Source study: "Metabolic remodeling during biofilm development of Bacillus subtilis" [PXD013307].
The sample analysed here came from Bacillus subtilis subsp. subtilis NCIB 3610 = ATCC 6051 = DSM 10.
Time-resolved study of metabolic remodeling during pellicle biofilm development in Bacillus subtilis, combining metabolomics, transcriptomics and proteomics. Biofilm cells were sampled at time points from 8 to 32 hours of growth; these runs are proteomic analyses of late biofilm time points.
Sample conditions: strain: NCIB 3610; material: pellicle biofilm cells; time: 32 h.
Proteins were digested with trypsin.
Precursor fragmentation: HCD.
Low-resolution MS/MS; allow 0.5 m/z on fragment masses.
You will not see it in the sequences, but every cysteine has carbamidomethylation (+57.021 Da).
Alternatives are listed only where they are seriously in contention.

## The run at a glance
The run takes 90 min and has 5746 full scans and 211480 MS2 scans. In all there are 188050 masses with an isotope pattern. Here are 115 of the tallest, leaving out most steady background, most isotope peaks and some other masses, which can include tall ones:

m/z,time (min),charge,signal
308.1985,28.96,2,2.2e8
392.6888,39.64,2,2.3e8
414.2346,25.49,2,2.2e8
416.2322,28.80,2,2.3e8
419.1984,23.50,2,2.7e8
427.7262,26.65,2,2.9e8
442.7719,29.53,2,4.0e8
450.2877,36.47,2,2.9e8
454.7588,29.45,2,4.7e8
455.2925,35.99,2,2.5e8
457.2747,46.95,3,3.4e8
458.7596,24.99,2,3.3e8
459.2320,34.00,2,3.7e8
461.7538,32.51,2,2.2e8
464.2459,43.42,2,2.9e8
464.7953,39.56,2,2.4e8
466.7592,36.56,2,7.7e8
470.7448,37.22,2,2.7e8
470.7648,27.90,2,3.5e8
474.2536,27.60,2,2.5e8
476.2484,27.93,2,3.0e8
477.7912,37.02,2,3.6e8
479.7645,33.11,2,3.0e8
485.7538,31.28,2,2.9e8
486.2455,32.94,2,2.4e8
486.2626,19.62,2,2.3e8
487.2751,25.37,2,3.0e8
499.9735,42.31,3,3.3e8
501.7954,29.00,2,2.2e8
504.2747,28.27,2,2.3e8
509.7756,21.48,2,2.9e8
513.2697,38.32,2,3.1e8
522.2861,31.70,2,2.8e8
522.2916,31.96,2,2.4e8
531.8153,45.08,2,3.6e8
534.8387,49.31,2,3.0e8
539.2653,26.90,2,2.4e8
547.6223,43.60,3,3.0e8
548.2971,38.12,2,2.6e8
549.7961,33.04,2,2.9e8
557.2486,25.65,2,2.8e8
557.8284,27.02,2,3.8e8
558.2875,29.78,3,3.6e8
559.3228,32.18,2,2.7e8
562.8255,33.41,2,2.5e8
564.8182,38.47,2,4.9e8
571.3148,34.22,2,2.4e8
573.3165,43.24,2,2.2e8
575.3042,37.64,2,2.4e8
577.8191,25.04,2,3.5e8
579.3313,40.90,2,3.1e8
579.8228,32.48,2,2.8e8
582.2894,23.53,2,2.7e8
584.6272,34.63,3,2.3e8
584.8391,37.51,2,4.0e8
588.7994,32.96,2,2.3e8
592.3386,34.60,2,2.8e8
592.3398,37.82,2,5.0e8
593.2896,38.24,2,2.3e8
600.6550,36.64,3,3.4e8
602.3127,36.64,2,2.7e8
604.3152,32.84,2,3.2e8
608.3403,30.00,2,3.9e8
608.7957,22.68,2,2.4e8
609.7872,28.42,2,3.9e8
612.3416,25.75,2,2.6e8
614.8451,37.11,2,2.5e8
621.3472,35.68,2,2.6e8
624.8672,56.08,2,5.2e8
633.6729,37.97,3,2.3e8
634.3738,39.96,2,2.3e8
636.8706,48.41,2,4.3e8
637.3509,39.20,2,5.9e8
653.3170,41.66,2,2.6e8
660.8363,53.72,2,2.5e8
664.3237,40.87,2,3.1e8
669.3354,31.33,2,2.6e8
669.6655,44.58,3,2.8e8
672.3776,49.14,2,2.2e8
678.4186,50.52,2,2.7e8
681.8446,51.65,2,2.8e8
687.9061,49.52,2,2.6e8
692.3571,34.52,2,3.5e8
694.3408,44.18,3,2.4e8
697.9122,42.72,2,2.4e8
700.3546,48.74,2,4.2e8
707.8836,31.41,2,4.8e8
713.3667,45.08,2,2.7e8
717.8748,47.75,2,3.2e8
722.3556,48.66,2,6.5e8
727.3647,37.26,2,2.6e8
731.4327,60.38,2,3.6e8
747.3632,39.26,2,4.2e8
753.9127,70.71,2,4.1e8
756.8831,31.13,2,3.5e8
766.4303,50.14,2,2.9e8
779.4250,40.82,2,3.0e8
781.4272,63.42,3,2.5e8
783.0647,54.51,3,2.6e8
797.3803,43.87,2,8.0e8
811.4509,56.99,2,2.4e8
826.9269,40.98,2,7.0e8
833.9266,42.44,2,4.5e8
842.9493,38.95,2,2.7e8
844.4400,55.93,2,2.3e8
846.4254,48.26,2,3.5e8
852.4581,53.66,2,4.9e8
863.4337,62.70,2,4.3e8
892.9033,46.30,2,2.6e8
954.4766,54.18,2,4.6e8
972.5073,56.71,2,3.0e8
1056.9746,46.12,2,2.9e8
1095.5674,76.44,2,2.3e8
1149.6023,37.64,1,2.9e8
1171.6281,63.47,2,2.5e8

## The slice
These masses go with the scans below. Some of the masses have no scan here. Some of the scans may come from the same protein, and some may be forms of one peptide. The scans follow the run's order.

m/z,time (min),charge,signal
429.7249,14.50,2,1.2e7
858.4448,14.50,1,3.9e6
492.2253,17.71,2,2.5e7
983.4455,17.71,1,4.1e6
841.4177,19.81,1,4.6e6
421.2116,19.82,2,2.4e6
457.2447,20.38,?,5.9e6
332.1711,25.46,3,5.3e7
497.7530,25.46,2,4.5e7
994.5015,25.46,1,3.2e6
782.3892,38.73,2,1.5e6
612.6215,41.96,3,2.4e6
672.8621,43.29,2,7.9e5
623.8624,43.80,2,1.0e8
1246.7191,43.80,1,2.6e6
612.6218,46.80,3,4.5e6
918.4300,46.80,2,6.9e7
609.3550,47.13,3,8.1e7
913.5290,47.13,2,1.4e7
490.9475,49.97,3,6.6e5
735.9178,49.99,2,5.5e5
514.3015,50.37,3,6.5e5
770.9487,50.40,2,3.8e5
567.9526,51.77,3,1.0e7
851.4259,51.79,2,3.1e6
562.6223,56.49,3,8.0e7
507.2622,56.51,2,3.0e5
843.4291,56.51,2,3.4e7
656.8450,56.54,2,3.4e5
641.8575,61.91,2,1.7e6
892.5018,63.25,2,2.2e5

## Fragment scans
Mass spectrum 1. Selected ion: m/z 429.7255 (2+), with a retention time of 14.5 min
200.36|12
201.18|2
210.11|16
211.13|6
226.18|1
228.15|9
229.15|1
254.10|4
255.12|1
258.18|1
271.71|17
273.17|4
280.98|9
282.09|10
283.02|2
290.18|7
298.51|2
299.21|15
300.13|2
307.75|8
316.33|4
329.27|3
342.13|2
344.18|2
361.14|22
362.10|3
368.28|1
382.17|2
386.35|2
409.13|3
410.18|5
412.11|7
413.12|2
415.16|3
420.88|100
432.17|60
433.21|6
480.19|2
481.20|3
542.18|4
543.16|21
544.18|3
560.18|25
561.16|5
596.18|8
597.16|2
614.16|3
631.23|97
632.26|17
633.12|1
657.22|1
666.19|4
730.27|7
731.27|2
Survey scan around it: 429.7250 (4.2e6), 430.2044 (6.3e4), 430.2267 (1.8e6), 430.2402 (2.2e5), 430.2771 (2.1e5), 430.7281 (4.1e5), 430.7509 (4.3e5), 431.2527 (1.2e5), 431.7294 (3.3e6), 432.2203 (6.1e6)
Fragment matches: 290.18 (y_2 +DR); 361.14 (y_3 +A); 432.17 (y_4 +A); 560.18 (y_5 +Q); 631.23 (y_6 +A); 730.27 (y_7 +V); 228.15 (b_2 +QV); 299.21 (b_3 +A); 273.17 (y_2-NH3); 344.18 (y_3-NH3); 415.16 (y_4-NH3); 542.18 (y_5-H2O); 543.16 (y_5-NH3); 271.71 (y_5-H2O(2+)); 614.16 (y_6-NH3); 210.11 (b_2-H2O); 282.09 (b_3-NH3); 409.13 (b_4-H2O); 410.18 (b_4-NH3); 480.19 (b_5-H2O); 481.20 (b_5-NH3); 666.19 (b_7-H2O); 280.98 (b_3-H2O or y_5(2+)); 420.88 (p-H2O(2+)); 362.10 (y_3 iso1); 433.21 (y_4 iso1); 544.18 (y_5-NH3 iso1); 561.16 (y_5 iso1); 632.26 (y_6 iso1); 731.27 (y_7 iso1)
Call: QVAQAADR
P(correct): 0.99
Source protein: Alkanesulfonate monooxygenase (ssuD, P40402)

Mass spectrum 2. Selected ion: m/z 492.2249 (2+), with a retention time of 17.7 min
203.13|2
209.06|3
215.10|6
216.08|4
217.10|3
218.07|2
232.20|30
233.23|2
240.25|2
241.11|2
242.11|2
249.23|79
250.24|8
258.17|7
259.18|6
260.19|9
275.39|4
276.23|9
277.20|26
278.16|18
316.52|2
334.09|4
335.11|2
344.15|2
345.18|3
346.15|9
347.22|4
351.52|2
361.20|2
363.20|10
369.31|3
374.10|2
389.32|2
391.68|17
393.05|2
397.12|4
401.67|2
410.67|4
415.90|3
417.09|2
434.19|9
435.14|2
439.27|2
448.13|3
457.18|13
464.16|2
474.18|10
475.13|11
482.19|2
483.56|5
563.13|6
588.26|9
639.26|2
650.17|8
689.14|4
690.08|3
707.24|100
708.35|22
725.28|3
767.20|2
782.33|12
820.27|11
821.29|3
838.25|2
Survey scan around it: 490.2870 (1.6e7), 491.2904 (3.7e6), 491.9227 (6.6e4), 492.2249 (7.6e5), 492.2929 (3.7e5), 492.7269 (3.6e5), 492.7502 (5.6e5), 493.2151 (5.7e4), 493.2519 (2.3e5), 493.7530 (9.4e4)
Fragment matches: 232.20 (y_2 +GR); 434.19 (y_4 +SD); 563.13 (y_5 +E); 650.17 (y_6 +S); 707.24 (y_7 +G); 820.27 (y_8 +L); 410.67 (y_8(2+)); 277.20 (b_2 +YL); 334.09 (b_3 +G); 215.10 (y_2-NH3); 249.23 (a_2); 435.14 (y_4 iso1); 708.35 (y_7 iso1); 821.29 (y_8 iso1)
Call: YLGSESDGR
P(correct): 0.99
Source protein: Alkanesulfonate monooxygenase (ssuD, P40402)

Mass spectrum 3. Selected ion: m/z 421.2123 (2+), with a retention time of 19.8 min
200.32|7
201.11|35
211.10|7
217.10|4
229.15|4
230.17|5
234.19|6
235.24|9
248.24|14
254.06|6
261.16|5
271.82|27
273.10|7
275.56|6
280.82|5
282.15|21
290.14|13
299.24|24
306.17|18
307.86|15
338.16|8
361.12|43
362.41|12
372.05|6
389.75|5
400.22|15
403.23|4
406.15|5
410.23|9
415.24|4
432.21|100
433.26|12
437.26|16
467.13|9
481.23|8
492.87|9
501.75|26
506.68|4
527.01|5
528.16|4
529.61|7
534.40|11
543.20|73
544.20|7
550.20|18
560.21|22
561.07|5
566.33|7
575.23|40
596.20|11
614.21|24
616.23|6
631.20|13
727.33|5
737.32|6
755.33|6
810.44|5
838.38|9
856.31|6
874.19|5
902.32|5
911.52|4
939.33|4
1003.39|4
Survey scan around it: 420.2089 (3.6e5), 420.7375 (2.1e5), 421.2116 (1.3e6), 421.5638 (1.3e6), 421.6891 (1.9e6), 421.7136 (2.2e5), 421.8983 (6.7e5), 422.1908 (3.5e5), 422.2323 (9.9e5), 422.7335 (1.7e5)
Relative to scan 1, the neutral mass is about 17.03 Da lighter. Recurring here: scan 1's y_2, y_3, y_4, y_5 and y_6. Moved by the same mass: scan 1's b_2 to 211.10, b_3 to 282.15.
Fragment matches: 290.14 (y_2 +DR); 361.12 (y_3 +A); 432.21 (y_4 +A); 560.21 (y_5 +Q); 631.20 (y_6 +A); 211.10 (b_2 +[Gln->pyro-Glu]-QV); 282.15 (b_3 +A); 410.23 (b_4 +Q); 481.23 (b_5 +A); 273.10 (y_2-NH3); 415.24 (y_4-NH3); 543.20 (y_5-NH3); 271.82 (y_5-H2O(2+)); 614.21 (y_6-NH3); 254.06 (a_3); 433.26 (y_4 iso1); 544.20 (y_5-NH3 iso1); 561.07 (y_5 iso1)
Call: [Gln->pyro-Glu]-QVAQAADR
P(correct): 0.99
Source protein: Alkanesulfonate monooxygenase (ssuD, P40402)

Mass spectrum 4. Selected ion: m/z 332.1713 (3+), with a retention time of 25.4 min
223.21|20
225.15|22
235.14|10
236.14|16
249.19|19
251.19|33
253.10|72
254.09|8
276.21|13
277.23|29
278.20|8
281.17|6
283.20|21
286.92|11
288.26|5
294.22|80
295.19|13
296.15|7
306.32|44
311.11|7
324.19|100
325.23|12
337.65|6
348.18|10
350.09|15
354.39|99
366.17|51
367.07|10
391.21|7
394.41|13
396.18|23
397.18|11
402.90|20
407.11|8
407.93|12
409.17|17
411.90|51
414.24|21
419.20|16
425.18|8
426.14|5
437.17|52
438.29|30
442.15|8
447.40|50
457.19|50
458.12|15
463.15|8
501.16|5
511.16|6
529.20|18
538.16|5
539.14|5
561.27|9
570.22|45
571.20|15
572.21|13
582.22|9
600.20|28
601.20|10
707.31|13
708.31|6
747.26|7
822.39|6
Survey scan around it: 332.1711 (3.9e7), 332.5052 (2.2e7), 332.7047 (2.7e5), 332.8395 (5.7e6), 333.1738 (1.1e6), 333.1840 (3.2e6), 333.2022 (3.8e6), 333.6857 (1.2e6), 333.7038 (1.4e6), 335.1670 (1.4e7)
Fragment matches: 294.22 (y_2 +FK); 457.19 (y_3 +Y); 570.22 (y_4 +L); 707.31 (y_5 +H); 354.39 (y_5(2+)); 822.39 (y_6 +D); 411.90 (y_6(2+)); 447.40 (y_7(2+) +A); 288.26 (b_3 +TAD); 425.18 (b_4 +H); 538.16 (b_5 +L); 276.21 (y_2-H2O); 407.11 (b_4-H2O); 458.12 (y_3 iso1); 571.20 (y_4 iso1); 708.31 (y_5 iso1)
Call: TADHLYFK
P(correct): 0.99
Source protein: Alkanesulfonate monooxygenase (ssuD, P40402)

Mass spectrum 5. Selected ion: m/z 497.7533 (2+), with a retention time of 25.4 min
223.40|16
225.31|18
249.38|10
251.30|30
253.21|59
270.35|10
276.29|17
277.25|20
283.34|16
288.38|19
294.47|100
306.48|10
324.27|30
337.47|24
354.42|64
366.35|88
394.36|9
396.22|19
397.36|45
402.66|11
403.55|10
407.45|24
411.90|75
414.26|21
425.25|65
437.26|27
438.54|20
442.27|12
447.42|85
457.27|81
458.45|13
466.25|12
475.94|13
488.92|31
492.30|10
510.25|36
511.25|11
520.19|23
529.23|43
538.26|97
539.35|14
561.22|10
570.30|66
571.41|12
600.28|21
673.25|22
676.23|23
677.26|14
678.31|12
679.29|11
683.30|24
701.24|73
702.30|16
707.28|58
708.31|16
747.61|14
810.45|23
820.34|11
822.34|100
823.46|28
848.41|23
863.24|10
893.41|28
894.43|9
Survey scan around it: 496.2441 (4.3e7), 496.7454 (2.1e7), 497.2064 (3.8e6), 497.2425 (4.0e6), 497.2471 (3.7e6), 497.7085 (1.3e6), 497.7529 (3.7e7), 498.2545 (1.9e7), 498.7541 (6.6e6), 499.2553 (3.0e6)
Same neutral mass as scan 4, in a different charge state and at about the same time. The peaks in common include that scan's b_5, y_3, y_4, y_5, y_5(2+), y_6, y_6(2+) and y_7(2+).
Fragment matches: 457.27 (y_3 +YFK); 570.30 (y_4 +L); 707.28 (y_5 +H); 354.42 (y_5(2+)); 822.34 (y_6 +D); 411.90 (y_6(2+)); 893.41 (y_7 +A); 447.42 (y_7(2+)); 425.25 (b_4); 538.26 (b_5 +L); 701.24 (b_6 +Y); 848.41 (b_7 +F); 520.19 (b_5-H2O); 683.30 (b_6-H2O); 488.92 (p-H2O(2+)); 458.45 (y_3 iso1); 539.35 (b_5 iso1); 571.41 (y_4 iso1); 702.30 (b_6 iso1); 708.31 (y_5 iso1); 823.46 (y_6 iso1); 894.43 (y_7 iso1)
Call: TADHLYFK
P(correct): 0.99
Source protein: Alkanesulfonate monooxygenase (ssuD, P40402)

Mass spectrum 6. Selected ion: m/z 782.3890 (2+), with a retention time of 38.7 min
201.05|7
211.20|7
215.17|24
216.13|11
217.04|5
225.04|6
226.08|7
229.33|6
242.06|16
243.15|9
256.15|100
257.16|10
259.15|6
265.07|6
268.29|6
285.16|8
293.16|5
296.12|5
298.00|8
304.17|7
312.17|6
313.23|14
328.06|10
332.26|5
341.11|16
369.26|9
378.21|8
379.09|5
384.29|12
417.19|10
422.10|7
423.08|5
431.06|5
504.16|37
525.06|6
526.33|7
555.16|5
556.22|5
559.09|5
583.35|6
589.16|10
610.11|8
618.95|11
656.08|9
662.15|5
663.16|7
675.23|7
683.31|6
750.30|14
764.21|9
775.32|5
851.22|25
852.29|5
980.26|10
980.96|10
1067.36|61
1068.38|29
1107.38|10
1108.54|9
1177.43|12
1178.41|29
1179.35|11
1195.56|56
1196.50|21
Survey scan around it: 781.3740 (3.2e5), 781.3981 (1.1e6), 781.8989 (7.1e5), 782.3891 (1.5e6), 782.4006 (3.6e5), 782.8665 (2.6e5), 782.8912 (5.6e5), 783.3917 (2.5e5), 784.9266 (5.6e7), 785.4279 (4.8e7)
Fragment matches: 304.17 (y_2 +ER); 417.19 (y_3 +I); 504.16 (y_4 +S); 750.30 (y_6 +MD); 851.22 (y_7 +T); 980.26 (y_8 +E); 1067.36 (y_9 +S); 1195.56 (y_10 +Q); 256.15 (b_3 +ALA); 369.26 (b_4 +I); 1177.43 (y_10-H2O); 1178.41 (y_10-NH3); 341.11 (a_4); 556.22 (a_6); 852.29 (y_7 iso1); 1068.38 (y_9 iso1); 1179.35 (y_10-NH3 iso1); 1196.50 (y_10 iso1)
Call: ALAIQSETMDSIER
P(correct): 0.99
Source protein: Glutamyl-tRNA reductase (hemA, P16618)

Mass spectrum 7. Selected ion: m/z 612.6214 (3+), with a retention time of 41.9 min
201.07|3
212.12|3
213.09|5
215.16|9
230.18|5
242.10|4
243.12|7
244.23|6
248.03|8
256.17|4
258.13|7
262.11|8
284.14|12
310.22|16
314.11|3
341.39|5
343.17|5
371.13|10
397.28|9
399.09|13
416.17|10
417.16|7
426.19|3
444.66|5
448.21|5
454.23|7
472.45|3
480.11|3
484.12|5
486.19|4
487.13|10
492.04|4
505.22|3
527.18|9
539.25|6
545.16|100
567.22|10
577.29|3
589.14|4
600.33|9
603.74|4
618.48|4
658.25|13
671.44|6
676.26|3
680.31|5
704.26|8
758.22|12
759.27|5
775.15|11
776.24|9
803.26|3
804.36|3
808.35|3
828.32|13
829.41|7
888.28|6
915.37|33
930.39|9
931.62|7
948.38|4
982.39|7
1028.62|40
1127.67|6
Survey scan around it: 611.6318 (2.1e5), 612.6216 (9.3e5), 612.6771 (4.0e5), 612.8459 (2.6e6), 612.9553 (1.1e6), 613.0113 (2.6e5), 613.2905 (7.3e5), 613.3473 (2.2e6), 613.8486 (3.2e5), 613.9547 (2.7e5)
Fragment matches: 505.22 (y_5); 948.38 (y_10); 492.04 (b_4); 589.14 (b_5 +P); 775.15 (b_6 +W); 888.28 (b_7 +L); 416.17 (y_4-H2O); 487.13 (y_5-H2O); 930.39 (y_10-H2O); 758.22 (y_8-H2O or b_6-NH3)
Call: SCEDPWLTASALAGETK
P(correct): 0.99
Source protein: Alkanesulfonate monooxygenase (ssuD, P40402)

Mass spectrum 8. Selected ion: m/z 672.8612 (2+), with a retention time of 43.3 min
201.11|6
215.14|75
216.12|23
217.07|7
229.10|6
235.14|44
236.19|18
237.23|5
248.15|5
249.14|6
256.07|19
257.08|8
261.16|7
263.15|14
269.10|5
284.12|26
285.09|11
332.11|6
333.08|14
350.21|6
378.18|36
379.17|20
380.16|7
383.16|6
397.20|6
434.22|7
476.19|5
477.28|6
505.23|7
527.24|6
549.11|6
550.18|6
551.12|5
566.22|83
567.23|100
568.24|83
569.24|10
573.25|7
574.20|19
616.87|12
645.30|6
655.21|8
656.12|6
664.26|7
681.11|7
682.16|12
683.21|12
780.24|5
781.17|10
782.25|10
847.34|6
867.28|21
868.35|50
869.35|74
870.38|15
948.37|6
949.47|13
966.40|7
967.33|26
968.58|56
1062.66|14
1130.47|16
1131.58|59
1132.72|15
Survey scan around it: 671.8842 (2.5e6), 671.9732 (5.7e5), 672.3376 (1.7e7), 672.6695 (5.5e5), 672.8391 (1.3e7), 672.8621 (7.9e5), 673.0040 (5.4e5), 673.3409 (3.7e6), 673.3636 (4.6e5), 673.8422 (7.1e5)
Relative to scan 7, this peptide measures about 491.13 Da lighter. Recurring here: scan 7's y_5 and y_10. Shifted by that mass: scan 7's b_6 to 284.12 (b_2 here), b_7 to 397.20 (b_3 here).
Fragment matches: 248.15 (y_2 +TK); 434.22 (y_4 +GE); 505.23 (y_5 +A); 847.34 (y_9); 948.37 (y_10 +T); 284.12 (b_2 +PW); 397.20 (b_3 +L); 968.58 (b_10); 256.07 (a_2)
Call: PWLTASALAGETK
P(correct): 0.75
Source protein: Alkanesulfonate monooxygenase (ssuD, P40402), if the peptide is right

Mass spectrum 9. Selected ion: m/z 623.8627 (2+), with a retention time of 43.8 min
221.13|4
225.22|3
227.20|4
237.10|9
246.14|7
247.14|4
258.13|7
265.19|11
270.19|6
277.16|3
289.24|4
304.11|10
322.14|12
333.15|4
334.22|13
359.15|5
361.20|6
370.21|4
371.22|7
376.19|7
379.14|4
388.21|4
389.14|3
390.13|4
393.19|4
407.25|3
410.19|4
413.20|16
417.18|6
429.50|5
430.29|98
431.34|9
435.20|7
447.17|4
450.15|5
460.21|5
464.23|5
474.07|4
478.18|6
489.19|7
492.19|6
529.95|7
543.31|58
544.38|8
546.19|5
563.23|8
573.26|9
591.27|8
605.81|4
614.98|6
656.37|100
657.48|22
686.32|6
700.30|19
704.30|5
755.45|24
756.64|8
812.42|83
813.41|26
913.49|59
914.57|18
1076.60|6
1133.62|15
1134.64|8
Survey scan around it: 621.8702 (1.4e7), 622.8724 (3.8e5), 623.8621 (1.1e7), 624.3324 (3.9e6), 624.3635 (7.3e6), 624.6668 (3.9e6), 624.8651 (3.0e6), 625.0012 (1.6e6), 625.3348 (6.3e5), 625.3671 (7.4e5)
Fragment matches: 333.15 (y_3 +TGR); 430.29 (y_4 +P); 543.31 (y_5 +L); 656.37 (y_6 +L); 755.45 (y_7 +V); 812.42 (y_8 +G); 913.49 (y_9 +T); 1076.60 (y_10 +Y); 1133.62 (y_11 +G); 334.22 (b_3 +LGY); 435.20 (b_4 +T); 492.19 (b_5 +G); 591.27 (b_6 +V); 704.30 (b_7 +L); 413.20 (y_4-NH3); 417.18 (b_4-H2O); 573.26 (b_6-H2O); 686.32 (b_7-H2O); 407.25 (a_4); 464.23 (a_5); 614.98 (p-H2O(2+)); 431.34 (y_4 iso1); 544.38 (y_5 iso1); 657.48 (y_6 iso1); 756.64 (y_7 iso1); 813.41 (y_8 iso1); 1134.64 (y_11 iso1)
Call: LGYTGVLLPTGR
P(correct): 0.99
Source protein: Alkanesulfonate monooxygenase (ssuD, P40402)

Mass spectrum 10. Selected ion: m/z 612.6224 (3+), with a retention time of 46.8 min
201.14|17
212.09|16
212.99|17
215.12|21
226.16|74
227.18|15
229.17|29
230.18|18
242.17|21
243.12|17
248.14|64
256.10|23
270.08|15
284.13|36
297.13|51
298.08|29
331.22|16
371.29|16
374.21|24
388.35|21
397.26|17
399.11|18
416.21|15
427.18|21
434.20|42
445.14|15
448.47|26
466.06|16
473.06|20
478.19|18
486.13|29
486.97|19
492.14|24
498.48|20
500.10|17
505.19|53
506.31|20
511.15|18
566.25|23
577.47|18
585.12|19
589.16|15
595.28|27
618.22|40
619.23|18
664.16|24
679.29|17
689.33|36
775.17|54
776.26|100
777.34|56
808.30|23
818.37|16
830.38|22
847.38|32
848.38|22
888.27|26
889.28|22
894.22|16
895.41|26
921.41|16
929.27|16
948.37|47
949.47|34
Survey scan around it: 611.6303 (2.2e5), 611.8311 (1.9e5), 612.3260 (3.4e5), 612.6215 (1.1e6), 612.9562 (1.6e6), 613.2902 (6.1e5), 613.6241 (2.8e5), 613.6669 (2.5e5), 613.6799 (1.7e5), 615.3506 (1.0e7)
Same precursor as scan 7, but 5 min later. Recurring here: scan 7's b_4, b_5, b_6, b_7, y_5 and y_10.
Fragment matches: 248.14 (y_2 +TK); 434.20 (y_4 +GE); 505.19 (y_5 +A); 618.22 (y_6 +L); 689.33 (y_7 +A); 776.26 (y_8 +S); 847.38 (y_9 +A); 948.37 (y_10 +T); 492.14 (b_4); 589.16 (b_5 +P); 775.17 (b_6 +W); 888.27 (b_7 +L); 830.38 (y_9-NH3); 506.31 (y_5 iso1); 619.23 (y_6 iso1); 777.34 (y_8 iso1); 848.38 (y_9 iso1); 949.47 (y_10 iso1)
Call: SCEDPWLTASALAGETK
P(correct): 0.99
Source protein: Alkanesulfonate monooxygenase (ssuD, P40402)

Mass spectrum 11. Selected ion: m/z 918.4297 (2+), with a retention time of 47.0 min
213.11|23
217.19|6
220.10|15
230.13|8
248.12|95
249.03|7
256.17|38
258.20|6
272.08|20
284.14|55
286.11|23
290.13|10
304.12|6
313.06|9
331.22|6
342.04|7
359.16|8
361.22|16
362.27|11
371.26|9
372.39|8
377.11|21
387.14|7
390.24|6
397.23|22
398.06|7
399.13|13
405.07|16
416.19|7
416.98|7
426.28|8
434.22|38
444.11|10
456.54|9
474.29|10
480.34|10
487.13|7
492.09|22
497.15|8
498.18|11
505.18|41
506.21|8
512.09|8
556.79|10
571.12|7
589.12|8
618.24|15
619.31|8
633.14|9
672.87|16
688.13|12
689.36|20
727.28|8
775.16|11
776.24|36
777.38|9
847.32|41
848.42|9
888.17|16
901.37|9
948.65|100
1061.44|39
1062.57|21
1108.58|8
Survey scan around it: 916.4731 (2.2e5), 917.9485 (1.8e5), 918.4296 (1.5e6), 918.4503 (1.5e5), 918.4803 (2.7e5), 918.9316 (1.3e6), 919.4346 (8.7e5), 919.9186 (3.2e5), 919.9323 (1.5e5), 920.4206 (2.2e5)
Same neutral mass as scan 10, in a different charge state and at about the same time. Recurring here: that scan's y_2, y_4, y_5, y_6, y_7, y_8, y_9 and y_10.
Fragment matches: 248.12 (y_2 +TK); 434.22 (y_4 +GE); 505.18 (y_5 +A); 618.24 (y_6 +L); 689.36 (y_7 +A); 776.24 (y_8 +S); 847.32 (y_9 +A); 948.65 (y_10 +T); 1061.44 (y_11 +L); 672.87 (y_13(2+) +PW); 492.09 (b_4); 589.12 (b_5 +P); 775.16 (b_6 +W); 888.17 (b_7 +L); 416.19 (y_4-H2O); 487.13 (y_5-H2O); 571.12 (b_5-H2O); 220.10 (a_2); 377.11 (y_3 or b_3); 506.21 (y_5 iso1); 619.31 (y_6 iso1); 777.38 (y_8 iso1); 848.42 (y_9 iso1); 1062.57 (y_11 iso1)
Call: SCEDPWLTASALAGETK
P(correct): 0.99
Source protein: Alkanesulfonate monooxygenase (ssuD, P40402)

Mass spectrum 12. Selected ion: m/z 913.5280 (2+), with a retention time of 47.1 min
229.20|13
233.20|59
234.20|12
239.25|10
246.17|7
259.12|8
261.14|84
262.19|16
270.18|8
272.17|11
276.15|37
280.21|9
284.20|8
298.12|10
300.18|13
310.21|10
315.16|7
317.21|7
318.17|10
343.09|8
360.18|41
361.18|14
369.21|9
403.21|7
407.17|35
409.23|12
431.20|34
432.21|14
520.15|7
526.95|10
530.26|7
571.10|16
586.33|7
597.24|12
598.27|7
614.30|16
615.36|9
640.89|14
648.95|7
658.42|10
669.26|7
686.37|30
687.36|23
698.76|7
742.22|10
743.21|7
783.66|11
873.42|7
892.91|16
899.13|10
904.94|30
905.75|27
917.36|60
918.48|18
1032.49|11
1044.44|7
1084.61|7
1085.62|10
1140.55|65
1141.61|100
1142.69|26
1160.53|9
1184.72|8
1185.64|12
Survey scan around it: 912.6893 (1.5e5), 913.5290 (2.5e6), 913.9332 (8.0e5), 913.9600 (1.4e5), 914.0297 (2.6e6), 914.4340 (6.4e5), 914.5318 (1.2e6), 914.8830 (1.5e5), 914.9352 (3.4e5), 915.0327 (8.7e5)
Fragment matches: 246.17 (y_2 +AR); 317.21 (y_3 +A); 614.30 (y_6 +PSL); 742.22 (y_7 +Q); 873.42 (y_8 +M); 1140.55 (y_11 +PGL); 648.95 (y_12(2+) +R); 261.14 (b_2 +FL); 360.18 (b_3 +V); 431.20 (b_4 +A); 530.26 (b_5 +V); 686.37 (b_6 +R); 1084.61 (b_10); 300.18 (y_3-NH3); 597.24 (y_6-NH3); 669.26 (b_6-NH3); 233.20 (a_2); 403.21 (a_4); 658.42 (a_6); 1184.72 (a_11); 361.18 (b_3 iso1)
Call: FLVAVRPGLMQPSLAAR
P(correct): 0.99
Source protein: Alkanesulfonate monooxygenase (ssuD, P40402)

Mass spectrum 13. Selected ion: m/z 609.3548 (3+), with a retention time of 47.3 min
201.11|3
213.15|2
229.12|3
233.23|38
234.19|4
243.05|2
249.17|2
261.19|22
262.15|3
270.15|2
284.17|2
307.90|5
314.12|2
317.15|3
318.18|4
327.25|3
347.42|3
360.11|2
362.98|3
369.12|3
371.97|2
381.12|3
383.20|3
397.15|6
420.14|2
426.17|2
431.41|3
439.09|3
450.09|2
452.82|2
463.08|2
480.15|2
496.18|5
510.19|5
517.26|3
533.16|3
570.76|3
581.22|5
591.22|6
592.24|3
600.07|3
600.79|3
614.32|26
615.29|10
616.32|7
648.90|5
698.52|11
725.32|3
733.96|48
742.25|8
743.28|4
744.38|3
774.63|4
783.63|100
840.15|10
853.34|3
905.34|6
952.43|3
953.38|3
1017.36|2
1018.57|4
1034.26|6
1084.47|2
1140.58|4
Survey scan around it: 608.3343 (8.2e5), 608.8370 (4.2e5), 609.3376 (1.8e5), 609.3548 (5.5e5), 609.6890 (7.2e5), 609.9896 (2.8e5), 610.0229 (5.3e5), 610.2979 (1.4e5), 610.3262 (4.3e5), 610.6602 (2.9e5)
Same neutral mass as scan 12, at another charge and at about the same time. Shared peaks include scan 12's b_2, b_3, b_10, y_3, y_6, y_7, y_11 and y_12(2+).
Fragment matches: 317.15 (y_3 +AAR); 517.26 (y_5 +SL); 614.32 (y_6 +P); 742.25 (y_7 +Q); 1140.58 (y_11); 570.76 (y_11(2+)); 648.90 (y_12(2+) +R); 698.52 (y_13(2+) +V); 733.96 (y_14(2+) +A); 783.63 (y_15(2+) +V); 840.15 (y_16(2+) +L); 261.19 (b_2 +FL); 360.11 (b_3 +V); 1084.47 (b_10); 233.23 (a_2); 615.29 (y_6 iso1); 743.28 (y_7 iso1)
Call: FLVAVRPGLMQPSLAAR
P(correct): 0.99
Source protein: Alkanesulfonate monooxygenase (ssuD, P40402)

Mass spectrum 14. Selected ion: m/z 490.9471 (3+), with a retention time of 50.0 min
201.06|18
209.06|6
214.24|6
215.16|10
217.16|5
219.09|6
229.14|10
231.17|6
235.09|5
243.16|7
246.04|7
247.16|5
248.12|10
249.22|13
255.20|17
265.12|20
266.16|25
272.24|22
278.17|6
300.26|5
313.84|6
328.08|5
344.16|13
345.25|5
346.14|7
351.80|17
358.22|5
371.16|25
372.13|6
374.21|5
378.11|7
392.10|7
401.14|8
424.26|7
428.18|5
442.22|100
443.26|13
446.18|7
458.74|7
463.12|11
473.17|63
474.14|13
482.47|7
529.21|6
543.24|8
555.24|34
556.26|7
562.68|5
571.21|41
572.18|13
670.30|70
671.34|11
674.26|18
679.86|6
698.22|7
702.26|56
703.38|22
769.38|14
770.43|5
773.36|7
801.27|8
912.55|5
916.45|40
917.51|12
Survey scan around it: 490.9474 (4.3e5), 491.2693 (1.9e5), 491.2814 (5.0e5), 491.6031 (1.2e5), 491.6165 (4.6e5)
Fragment matches: 272.24 (y_2 +PR); 371.16 (y_3 +V); 442.22 (y_4 +A); 555.24 (y_5 +I); 670.30 (y_6 +D); 769.38 (y_7 +V); 571.21 (b_5); 702.26 (b_6 +M); 351.80 (b_6(2+)); 401.14 (b_7(2+) +V); 916.45 (b_8 +D); 458.74 (b_8(2+)); 543.24 (a_5); 372.13 (y_3 iso1); 443.26 (y_4 iso1); 556.26 (y_5 iso1); 572.18 (b_5 iso1); 671.34 (y_6 iso1); 703.38 (b_6 iso1); 770.43 (y_7 iso1); 917.51 (b_8 iso1)
Call: GRPLFMVDIAVPR
P(correct): 0.99
Source protein: Glutamyl-tRNA reductase (hemA, P16618)

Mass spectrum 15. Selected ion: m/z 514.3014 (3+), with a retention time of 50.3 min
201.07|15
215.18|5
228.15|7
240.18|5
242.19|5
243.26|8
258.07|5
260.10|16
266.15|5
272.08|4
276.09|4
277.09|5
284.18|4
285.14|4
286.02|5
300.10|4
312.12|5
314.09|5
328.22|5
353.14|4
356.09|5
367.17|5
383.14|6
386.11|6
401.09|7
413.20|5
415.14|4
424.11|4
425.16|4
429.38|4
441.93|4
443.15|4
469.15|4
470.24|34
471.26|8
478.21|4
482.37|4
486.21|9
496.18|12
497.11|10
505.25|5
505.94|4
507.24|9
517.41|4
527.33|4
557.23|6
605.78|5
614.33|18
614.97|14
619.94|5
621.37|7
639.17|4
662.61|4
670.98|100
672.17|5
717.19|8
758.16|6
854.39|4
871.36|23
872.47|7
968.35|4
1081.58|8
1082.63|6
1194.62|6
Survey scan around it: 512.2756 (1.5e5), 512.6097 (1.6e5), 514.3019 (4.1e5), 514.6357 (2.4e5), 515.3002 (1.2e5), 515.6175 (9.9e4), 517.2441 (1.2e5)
Fragment matches: 260.10 (y_2 +LK); 470.24 (y_4 +PI); 854.39 (y_7 +LRD); 557.23 (y_9(2+) +QM); 614.33 (y_10(2+) +N); 670.98 (y_11(2+) +I); 201.07 (b_2 +SI); 314.09 (b_3 +I); 471.26 (y_4 iso1)
Call: SIINQMLRDPILK
P(correct): 0.99
Source protein: Glutamyl-tRNA reductase (hemA, P16618)

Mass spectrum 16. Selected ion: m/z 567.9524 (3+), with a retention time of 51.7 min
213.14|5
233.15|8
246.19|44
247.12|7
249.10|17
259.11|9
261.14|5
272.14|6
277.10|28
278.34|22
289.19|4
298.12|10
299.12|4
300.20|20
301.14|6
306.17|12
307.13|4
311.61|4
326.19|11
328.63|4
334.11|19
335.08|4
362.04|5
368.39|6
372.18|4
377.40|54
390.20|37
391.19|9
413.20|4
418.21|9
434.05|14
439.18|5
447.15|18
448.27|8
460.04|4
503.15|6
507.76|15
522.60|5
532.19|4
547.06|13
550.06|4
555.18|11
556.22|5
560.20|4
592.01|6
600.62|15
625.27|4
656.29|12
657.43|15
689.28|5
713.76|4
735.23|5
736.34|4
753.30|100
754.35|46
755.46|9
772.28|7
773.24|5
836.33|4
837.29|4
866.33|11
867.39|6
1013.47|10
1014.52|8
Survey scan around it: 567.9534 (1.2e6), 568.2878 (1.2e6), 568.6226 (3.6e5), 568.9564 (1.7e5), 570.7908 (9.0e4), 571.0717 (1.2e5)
Fragment matches: 246.19 (y_2 +AR); 418.21 (y_4 +GD); 555.18 (y_5 +H); 656.29 (y_6 +T); 328.63 (y_6(2+)); 753.30 (y_7 +P); 377.40 (y_7(2+)); 866.33 (y_8 +I); 434.05 (y_8(2+)); 1013.47 (y_9 +F); 507.76 (y_9(2+)); 600.62 (y_10(2+) +W); 277.10 (b_2 +M[Oxidation]E); 390.20 (b_3 +I); 503.15 (b_4 +L); 689.28 (b_5 +W); 836.33 (b_6 +F); 259.11 (b_2-H2O); 372.18 (b_3-H2O); 249.10 (a_2); 391.19 (b_3 iso1); 754.35 (y_7 iso1); 867.39 (y_8 iso1); 1014.52 (y_9 iso1)
Call: M[Oxidation]EILWFIPTHGDAR
P(correct): 0.99
Source protein: Alkanesulfonate monooxygenase (ssuD, P40402)

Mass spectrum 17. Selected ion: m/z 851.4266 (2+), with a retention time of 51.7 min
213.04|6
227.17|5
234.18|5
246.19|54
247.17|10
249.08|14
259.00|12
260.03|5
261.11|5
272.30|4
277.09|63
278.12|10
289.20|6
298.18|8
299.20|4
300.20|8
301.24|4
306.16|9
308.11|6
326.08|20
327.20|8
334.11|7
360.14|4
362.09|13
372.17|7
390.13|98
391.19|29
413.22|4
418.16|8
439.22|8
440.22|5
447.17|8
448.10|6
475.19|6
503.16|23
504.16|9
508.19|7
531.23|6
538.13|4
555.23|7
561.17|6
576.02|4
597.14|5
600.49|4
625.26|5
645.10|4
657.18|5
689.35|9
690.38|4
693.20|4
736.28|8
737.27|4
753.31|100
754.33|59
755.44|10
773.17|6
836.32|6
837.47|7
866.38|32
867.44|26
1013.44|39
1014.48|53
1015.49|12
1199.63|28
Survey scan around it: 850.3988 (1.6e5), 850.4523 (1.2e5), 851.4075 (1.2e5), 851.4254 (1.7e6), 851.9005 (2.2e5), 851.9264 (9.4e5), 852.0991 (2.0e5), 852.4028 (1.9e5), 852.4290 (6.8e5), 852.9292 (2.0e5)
Same neutral mass as scan 16, at another charge and at about the same time. Recurring here: scan 16's b_5, b_6, y_2, y_4, y_5, y_7, y_8 and y_9.
Fragment matches: 246.19 (y_2 +AR); 418.16 (y_4 +GD); 555.23 (y_5 +H); 753.31 (y_7 +PT); 866.38 (y_8 +I); 1013.44 (y_9 +F); 1199.63 (y_10 +W); 277.09 (b_2 +M[Oxidation]E); 390.13 (b_3 +I); 503.16 (b_4 +L); 689.35 (b_5 +W); 836.32 (b_6 +F); 538.13 (y_5-NH3); 736.28 (y_7-NH3); 259.00 (b_2-H2O); 372.17 (b_3-H2O); 249.08 (a_2); 362.09 (a_3); 475.19 (a_4); 391.19 (b_3 iso1); 504.16 (b_4 iso1); 690.38 (b_5 iso1); 737.27 (y_7-NH3 iso1); 754.33 (y_7 iso1)
Call: M[Oxidation]EILWFIPTHGDAR
P(correct): 0.99
Source protein: Alkanesulfonate monooxygenase (ssuD, P40402)

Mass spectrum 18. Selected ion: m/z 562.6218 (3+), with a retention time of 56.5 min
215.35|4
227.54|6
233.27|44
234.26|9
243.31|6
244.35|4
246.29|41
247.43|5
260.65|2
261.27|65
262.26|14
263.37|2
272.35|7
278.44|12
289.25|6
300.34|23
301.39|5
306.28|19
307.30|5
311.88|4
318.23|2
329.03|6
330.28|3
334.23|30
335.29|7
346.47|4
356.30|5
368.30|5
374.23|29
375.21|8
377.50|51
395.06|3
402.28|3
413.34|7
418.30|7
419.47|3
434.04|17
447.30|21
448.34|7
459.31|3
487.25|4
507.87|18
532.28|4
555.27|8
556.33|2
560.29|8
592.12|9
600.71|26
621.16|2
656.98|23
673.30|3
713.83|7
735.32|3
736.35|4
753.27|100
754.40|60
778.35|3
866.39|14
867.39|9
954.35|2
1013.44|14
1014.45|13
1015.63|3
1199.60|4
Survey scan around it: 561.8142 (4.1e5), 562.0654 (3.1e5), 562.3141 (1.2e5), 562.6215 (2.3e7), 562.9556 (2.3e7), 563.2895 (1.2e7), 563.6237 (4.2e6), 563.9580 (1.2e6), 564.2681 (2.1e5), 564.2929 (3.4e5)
Against scan 16, this peptide measures about 15.99 Da lighter. Recurring here: scan 16's y_4, y_5, y_7, y_7(2+), y_8, y_8(2+), y_9 and y_10(2+). Moved by the same mass: that scan's b_2 to 261.27, b_3 to 374.23, b_4 to 487.25, b_5 to 673.30.
Fragment matches: 246.29 (y_2 +AR); 418.30 (y_4 +GD); 555.27 (y_5 +H); 278.44 (y_5(2+)); 753.27 (y_7 +PT); 377.50 (y_7(2+)); 866.39 (y_8 +I); 434.04 (y_8(2+)); 1013.44 (y_9 +F); 1199.60 (y_10 +W); 600.71 (y_10(2+)); 656.98 (y_11(2+) +L); 261.27 (b_2 +ME); 374.23 (b_3 +I); 487.25 (b_4 +L); 673.30 (b_5 +W); 233.27 (a_2); 375.21 (b_3 iso1); 419.47 (y_4 iso1); 556.33 (y_5 iso1); 754.40 (y_7 iso1); 867.39 (y_8 iso1)
Call: MEILWFIPTHGDAR
P(correct): 0.99
Source protein: Alkanesulfonate monooxygenase (ssuD, P40402)

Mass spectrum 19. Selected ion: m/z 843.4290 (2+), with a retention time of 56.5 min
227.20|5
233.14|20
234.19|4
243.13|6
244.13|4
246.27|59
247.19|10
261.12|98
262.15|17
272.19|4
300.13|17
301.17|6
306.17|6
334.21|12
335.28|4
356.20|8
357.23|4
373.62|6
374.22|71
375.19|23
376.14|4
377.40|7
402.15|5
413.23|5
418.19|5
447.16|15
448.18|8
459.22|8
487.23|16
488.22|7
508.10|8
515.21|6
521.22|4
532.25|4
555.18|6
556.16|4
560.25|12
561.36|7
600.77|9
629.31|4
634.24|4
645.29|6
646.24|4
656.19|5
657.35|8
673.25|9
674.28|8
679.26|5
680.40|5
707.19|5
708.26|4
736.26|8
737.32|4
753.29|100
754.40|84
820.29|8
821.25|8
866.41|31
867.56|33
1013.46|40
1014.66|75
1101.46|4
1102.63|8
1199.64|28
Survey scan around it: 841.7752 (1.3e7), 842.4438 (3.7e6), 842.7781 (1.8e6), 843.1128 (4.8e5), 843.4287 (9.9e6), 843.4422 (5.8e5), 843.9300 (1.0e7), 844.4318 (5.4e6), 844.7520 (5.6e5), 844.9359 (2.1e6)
Same neutral mass as scan 18, at another charge and at about the same time. Shared peaks include that scan's y_2, y_4, y_5, y_7, y_8, y_9, y_10 and y_10(2+).
Fragment matches: 246.27 (y_2 +AR); 418.19 (y_4 +GD); 555.18 (y_5 +H); 656.19 (y_6 +T); 753.29 (y_7 +P); 866.41 (y_8 +I); 1013.46 (y_9 +F); 1199.64 (y_10 +W); 600.77 (y_10(2+)); 261.12 (b_2 +ME); 374.22 (b_3 +I); 487.23 (b_4 +L); 673.25 (b_5 +W); 820.29 (b_6 +F); 736.26 (y_7-NH3); 243.13 (b_2-H2O); 356.20 (b_3-H2O); 233.14 (a_2); 459.22 (a_4); 645.29 (a_5); 375.19 (b_3 iso1); 737.32 (y_7-NH3 iso1)
Call: MEILWFIPTHGDAR
P(correct): 0.99
Source protein: Alkanesulfonate monooxygenase (ssuD, P40402)

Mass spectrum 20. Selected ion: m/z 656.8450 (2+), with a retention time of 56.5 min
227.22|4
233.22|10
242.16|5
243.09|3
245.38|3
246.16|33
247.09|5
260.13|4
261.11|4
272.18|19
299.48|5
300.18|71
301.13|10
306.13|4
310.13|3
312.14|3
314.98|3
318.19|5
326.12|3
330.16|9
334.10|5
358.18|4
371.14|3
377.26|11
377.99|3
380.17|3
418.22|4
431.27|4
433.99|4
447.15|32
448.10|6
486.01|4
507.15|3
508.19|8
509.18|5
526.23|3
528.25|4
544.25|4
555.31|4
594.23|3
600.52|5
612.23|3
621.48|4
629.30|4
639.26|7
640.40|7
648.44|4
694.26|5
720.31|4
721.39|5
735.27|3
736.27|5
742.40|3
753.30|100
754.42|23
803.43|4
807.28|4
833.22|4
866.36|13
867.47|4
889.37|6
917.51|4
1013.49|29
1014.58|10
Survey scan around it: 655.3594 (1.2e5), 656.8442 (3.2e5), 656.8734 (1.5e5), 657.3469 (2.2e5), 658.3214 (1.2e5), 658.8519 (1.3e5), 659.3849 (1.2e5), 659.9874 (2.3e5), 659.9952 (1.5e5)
Against scan 19, the neutral mass is about 373.17 Da lighter. The peaks in common include that scan's y_2, y_4, y_5, y_7, y_8 and y_9. Shifted by that mass: scan 19's b_5 to 300.18 (b_2 here), b_6 to 447.15 (b_3 here).
Fragment matches: 246.16 (y_2 +AR); 418.22 (y_4 +GD); 555.31 (y_5 +H); 753.30 (y_7 +PT); 377.26 (y_7(2+)); 866.36 (y_8 +I); 1013.49 (y_9 +F); 300.18 (b_2 +LW); 447.15 (b_3 +F); 735.27 (y_7-H2O); 736.27 (y_7-NH3); 272.18 (a_2); 629.30 (a_5); 448.10 (b_3 iso1); 754.42 (y_7 iso1); 1014.58 (y_9 iso1)
Call: LWFIPTHGDAR
P(correct): 0.99
Source protein: Alkanesulfonate monooxygenase (ssuD, P40402)

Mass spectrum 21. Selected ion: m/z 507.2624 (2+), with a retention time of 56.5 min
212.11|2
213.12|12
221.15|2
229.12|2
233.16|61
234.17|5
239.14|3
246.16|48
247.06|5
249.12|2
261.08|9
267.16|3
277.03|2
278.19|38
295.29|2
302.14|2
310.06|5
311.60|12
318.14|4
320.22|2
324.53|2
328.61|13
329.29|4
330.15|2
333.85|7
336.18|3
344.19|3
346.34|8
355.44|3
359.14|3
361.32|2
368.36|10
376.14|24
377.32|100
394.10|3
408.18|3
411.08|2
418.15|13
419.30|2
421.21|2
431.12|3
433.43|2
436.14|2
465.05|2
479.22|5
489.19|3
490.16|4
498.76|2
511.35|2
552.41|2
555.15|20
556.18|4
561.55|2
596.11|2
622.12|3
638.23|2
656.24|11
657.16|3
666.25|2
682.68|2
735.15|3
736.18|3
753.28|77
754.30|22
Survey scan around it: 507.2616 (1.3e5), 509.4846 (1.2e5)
Against scan 20, this peptide measures about 299.17 Da lighter. Recurring here: scan 20's y_2, y_4, y_5, y_7 and y_7(2+).
Fragment matches: 246.16 (y_2 +AR); 418.15 (y_4 +GD); 555.15 (y_5 +H); 278.19 (y_5(2+)); 656.24 (y_6 +T); 328.61 (y_6(2+)); 753.28 (y_7 +P); 377.32 (y_7(2+)); 261.08 (b_2 +FI); 344.19 (y_3-NH3); 368.36 (y_7-H2O(2+)); 233.16 (a_2); 419.30 (y_4 iso1); 556.18 (y_5 iso1); 657.16 (y_6 iso1); 754.30 (y_7 iso1)
Call: FIPTHGDAR
P(correct): 0.99
Source protein: Alkanesulfonate monooxygenase (ssuD, P40402)

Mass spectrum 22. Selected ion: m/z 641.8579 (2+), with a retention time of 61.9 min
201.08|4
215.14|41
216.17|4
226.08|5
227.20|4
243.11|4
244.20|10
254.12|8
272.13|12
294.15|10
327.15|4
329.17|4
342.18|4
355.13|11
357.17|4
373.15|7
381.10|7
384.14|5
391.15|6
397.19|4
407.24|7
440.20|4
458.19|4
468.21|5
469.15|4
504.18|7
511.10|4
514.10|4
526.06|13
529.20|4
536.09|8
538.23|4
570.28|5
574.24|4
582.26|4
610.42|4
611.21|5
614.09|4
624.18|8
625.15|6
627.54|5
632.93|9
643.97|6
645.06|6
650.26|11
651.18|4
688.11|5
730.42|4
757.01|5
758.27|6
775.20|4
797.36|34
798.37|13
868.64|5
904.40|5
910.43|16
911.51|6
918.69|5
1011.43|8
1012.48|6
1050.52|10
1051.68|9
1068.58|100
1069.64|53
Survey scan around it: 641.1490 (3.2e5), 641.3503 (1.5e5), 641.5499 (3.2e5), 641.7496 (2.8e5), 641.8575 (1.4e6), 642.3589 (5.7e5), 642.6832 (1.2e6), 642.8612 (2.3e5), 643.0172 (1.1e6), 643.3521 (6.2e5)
Fragment matches: 294.15 (y_2 +FK); 407.24 (y_3 +L); 650.26 (y_5 +NE); 797.36 (y_6 +F); 910.43 (y_7 +I); 1011.43 (y_8 +T); 1068.58 (y_9 +G); 215.14 (b_2 +TI); 272.13 (b_3 +G); 373.15 (b_4 +T); 1050.52 (y_9-H2O); 254.12 (b_3-H2O); 355.13 (b_4-H2O); 468.21 (b_5-H2O); 730.42 (b_7-NH3); 244.20 (a_3); 632.93 (p-H2O(2+)); 651.18 (y_5 iso1); 798.37 (y_6 iso1); 911.51 (y_7 iso1); 1012.48 (y_8 iso1); 1069.64 (y_9 iso1)
Call: TIGTIFNELFK
P(correct): 0.99
Source protein: Glutamyl-tRNA reductase (hemA, P16618)

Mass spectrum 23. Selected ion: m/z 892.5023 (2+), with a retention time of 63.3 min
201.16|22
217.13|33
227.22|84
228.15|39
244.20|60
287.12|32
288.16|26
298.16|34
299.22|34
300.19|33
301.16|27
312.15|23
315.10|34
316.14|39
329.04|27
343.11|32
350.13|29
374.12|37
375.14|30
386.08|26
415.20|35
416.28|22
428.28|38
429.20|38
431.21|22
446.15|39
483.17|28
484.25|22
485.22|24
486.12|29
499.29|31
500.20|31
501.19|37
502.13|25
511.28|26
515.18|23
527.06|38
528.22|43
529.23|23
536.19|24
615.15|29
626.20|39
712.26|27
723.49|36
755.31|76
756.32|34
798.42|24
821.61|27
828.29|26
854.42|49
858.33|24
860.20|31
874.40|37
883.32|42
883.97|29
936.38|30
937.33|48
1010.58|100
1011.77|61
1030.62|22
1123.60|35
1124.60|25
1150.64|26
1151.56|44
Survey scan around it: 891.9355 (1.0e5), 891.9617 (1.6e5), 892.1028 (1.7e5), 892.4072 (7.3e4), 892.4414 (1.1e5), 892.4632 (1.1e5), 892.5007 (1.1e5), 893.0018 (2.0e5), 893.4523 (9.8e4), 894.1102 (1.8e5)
Fragment matches: 755.31 (y_7); 854.42 (y_8 +V); 1010.58 (y_10 +GV); 1123.60 (y_11 +L); 828.29 (y_15(2+)); 315.10 (b_2 +QW); 287.12 (a_2); 446.15 (y_4 or b_3); 883.32 (p-H2O(2+)); 756.32 (y_7 iso1); 1011.77 (y_10 iso1); 1124.60 (y_11 iso1)
Call: QWMNTLGVVPVISALR
P(correct): 0.99
Source protein: Glutamyl-tRNA reductase (hemA, P16618)

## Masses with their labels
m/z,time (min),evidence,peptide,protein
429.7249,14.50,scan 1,QVAQAADR,ssuD
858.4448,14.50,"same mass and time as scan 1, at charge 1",QVAQAADR,ssuD
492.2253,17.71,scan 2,YLGSESDGR,ssuD
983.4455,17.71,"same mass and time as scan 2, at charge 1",YLGSESDGR,ssuD
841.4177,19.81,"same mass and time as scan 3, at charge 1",[Gln->pyro-Glu]-QVAQAADR,ssuD
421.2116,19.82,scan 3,[Gln->pyro-Glu]-QVAQAADR,ssuD
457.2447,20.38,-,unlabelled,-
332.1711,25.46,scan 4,TADHLYFK,ssuD
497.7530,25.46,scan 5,TADHLYFK,ssuD
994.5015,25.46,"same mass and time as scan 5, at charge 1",TADHLYFK,ssuD
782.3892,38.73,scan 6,ALAIQSETMDSIER,hemA
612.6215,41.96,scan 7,SCEDPWLTASALAGETK,ssuD
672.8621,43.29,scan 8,PWLTASALAGETK (uncertain),"ssuD, if the peptide is right"
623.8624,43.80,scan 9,LGYTGVLLPTGR,ssuD
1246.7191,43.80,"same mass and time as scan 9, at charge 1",LGYTGVLLPTGR,ssuD
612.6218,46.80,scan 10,SCEDPWLTASALAGETK,ssuD
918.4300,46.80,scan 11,SCEDPWLTASALAGETK,ssuD
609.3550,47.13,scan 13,FLVAVRPGLMQPSLAAR,ssuD
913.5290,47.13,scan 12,FLVAVRPGLMQPSLAAR,ssuD
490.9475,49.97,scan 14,GRPLFMVDIAVPR,hemA
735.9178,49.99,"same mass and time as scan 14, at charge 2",GRPLFMVDIAVPR,hemA
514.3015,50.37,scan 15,SIINQMLRDPILK,hemA
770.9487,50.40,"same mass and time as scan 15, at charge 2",SIINQMLRDPILK,hemA
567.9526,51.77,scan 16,M[Oxidation]EILWFIPTHGDAR,ssuD
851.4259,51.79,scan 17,M[Oxidation]EILWFIPTHGDAR,ssuD
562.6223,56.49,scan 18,MEILWFIPTHGDAR,ssuD
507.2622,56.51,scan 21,FIPTHGDAR,ssuD
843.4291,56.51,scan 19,MEILWFIPTHGDAR,ssuD
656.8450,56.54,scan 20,LWFIPTHGDAR,ssuD
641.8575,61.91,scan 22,TIGTIFNELFK,hemA
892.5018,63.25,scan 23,QWMNTLGVVPVISALR,hemA

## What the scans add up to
- Scans 1, 2, 3, 4, 5, 7, 9, 10, 11, 12, 13, 16, 17, 18, 19, 20 and 21: 9 peptides of Alkanesulfonate monooxygenase (ssuD, P40402). These scans cover residues 1-68 and 72-88 of its 376 residues. Scan 8 may belong here too.
- Scans 6, 14, 15, 22 and 23: 5 peptides of Glutamyl-tRNA reductase (hemA, P16618). These scans cover residues 133-143, 271-283, 334-349, 352-365 and 384-396 of its 455 residues.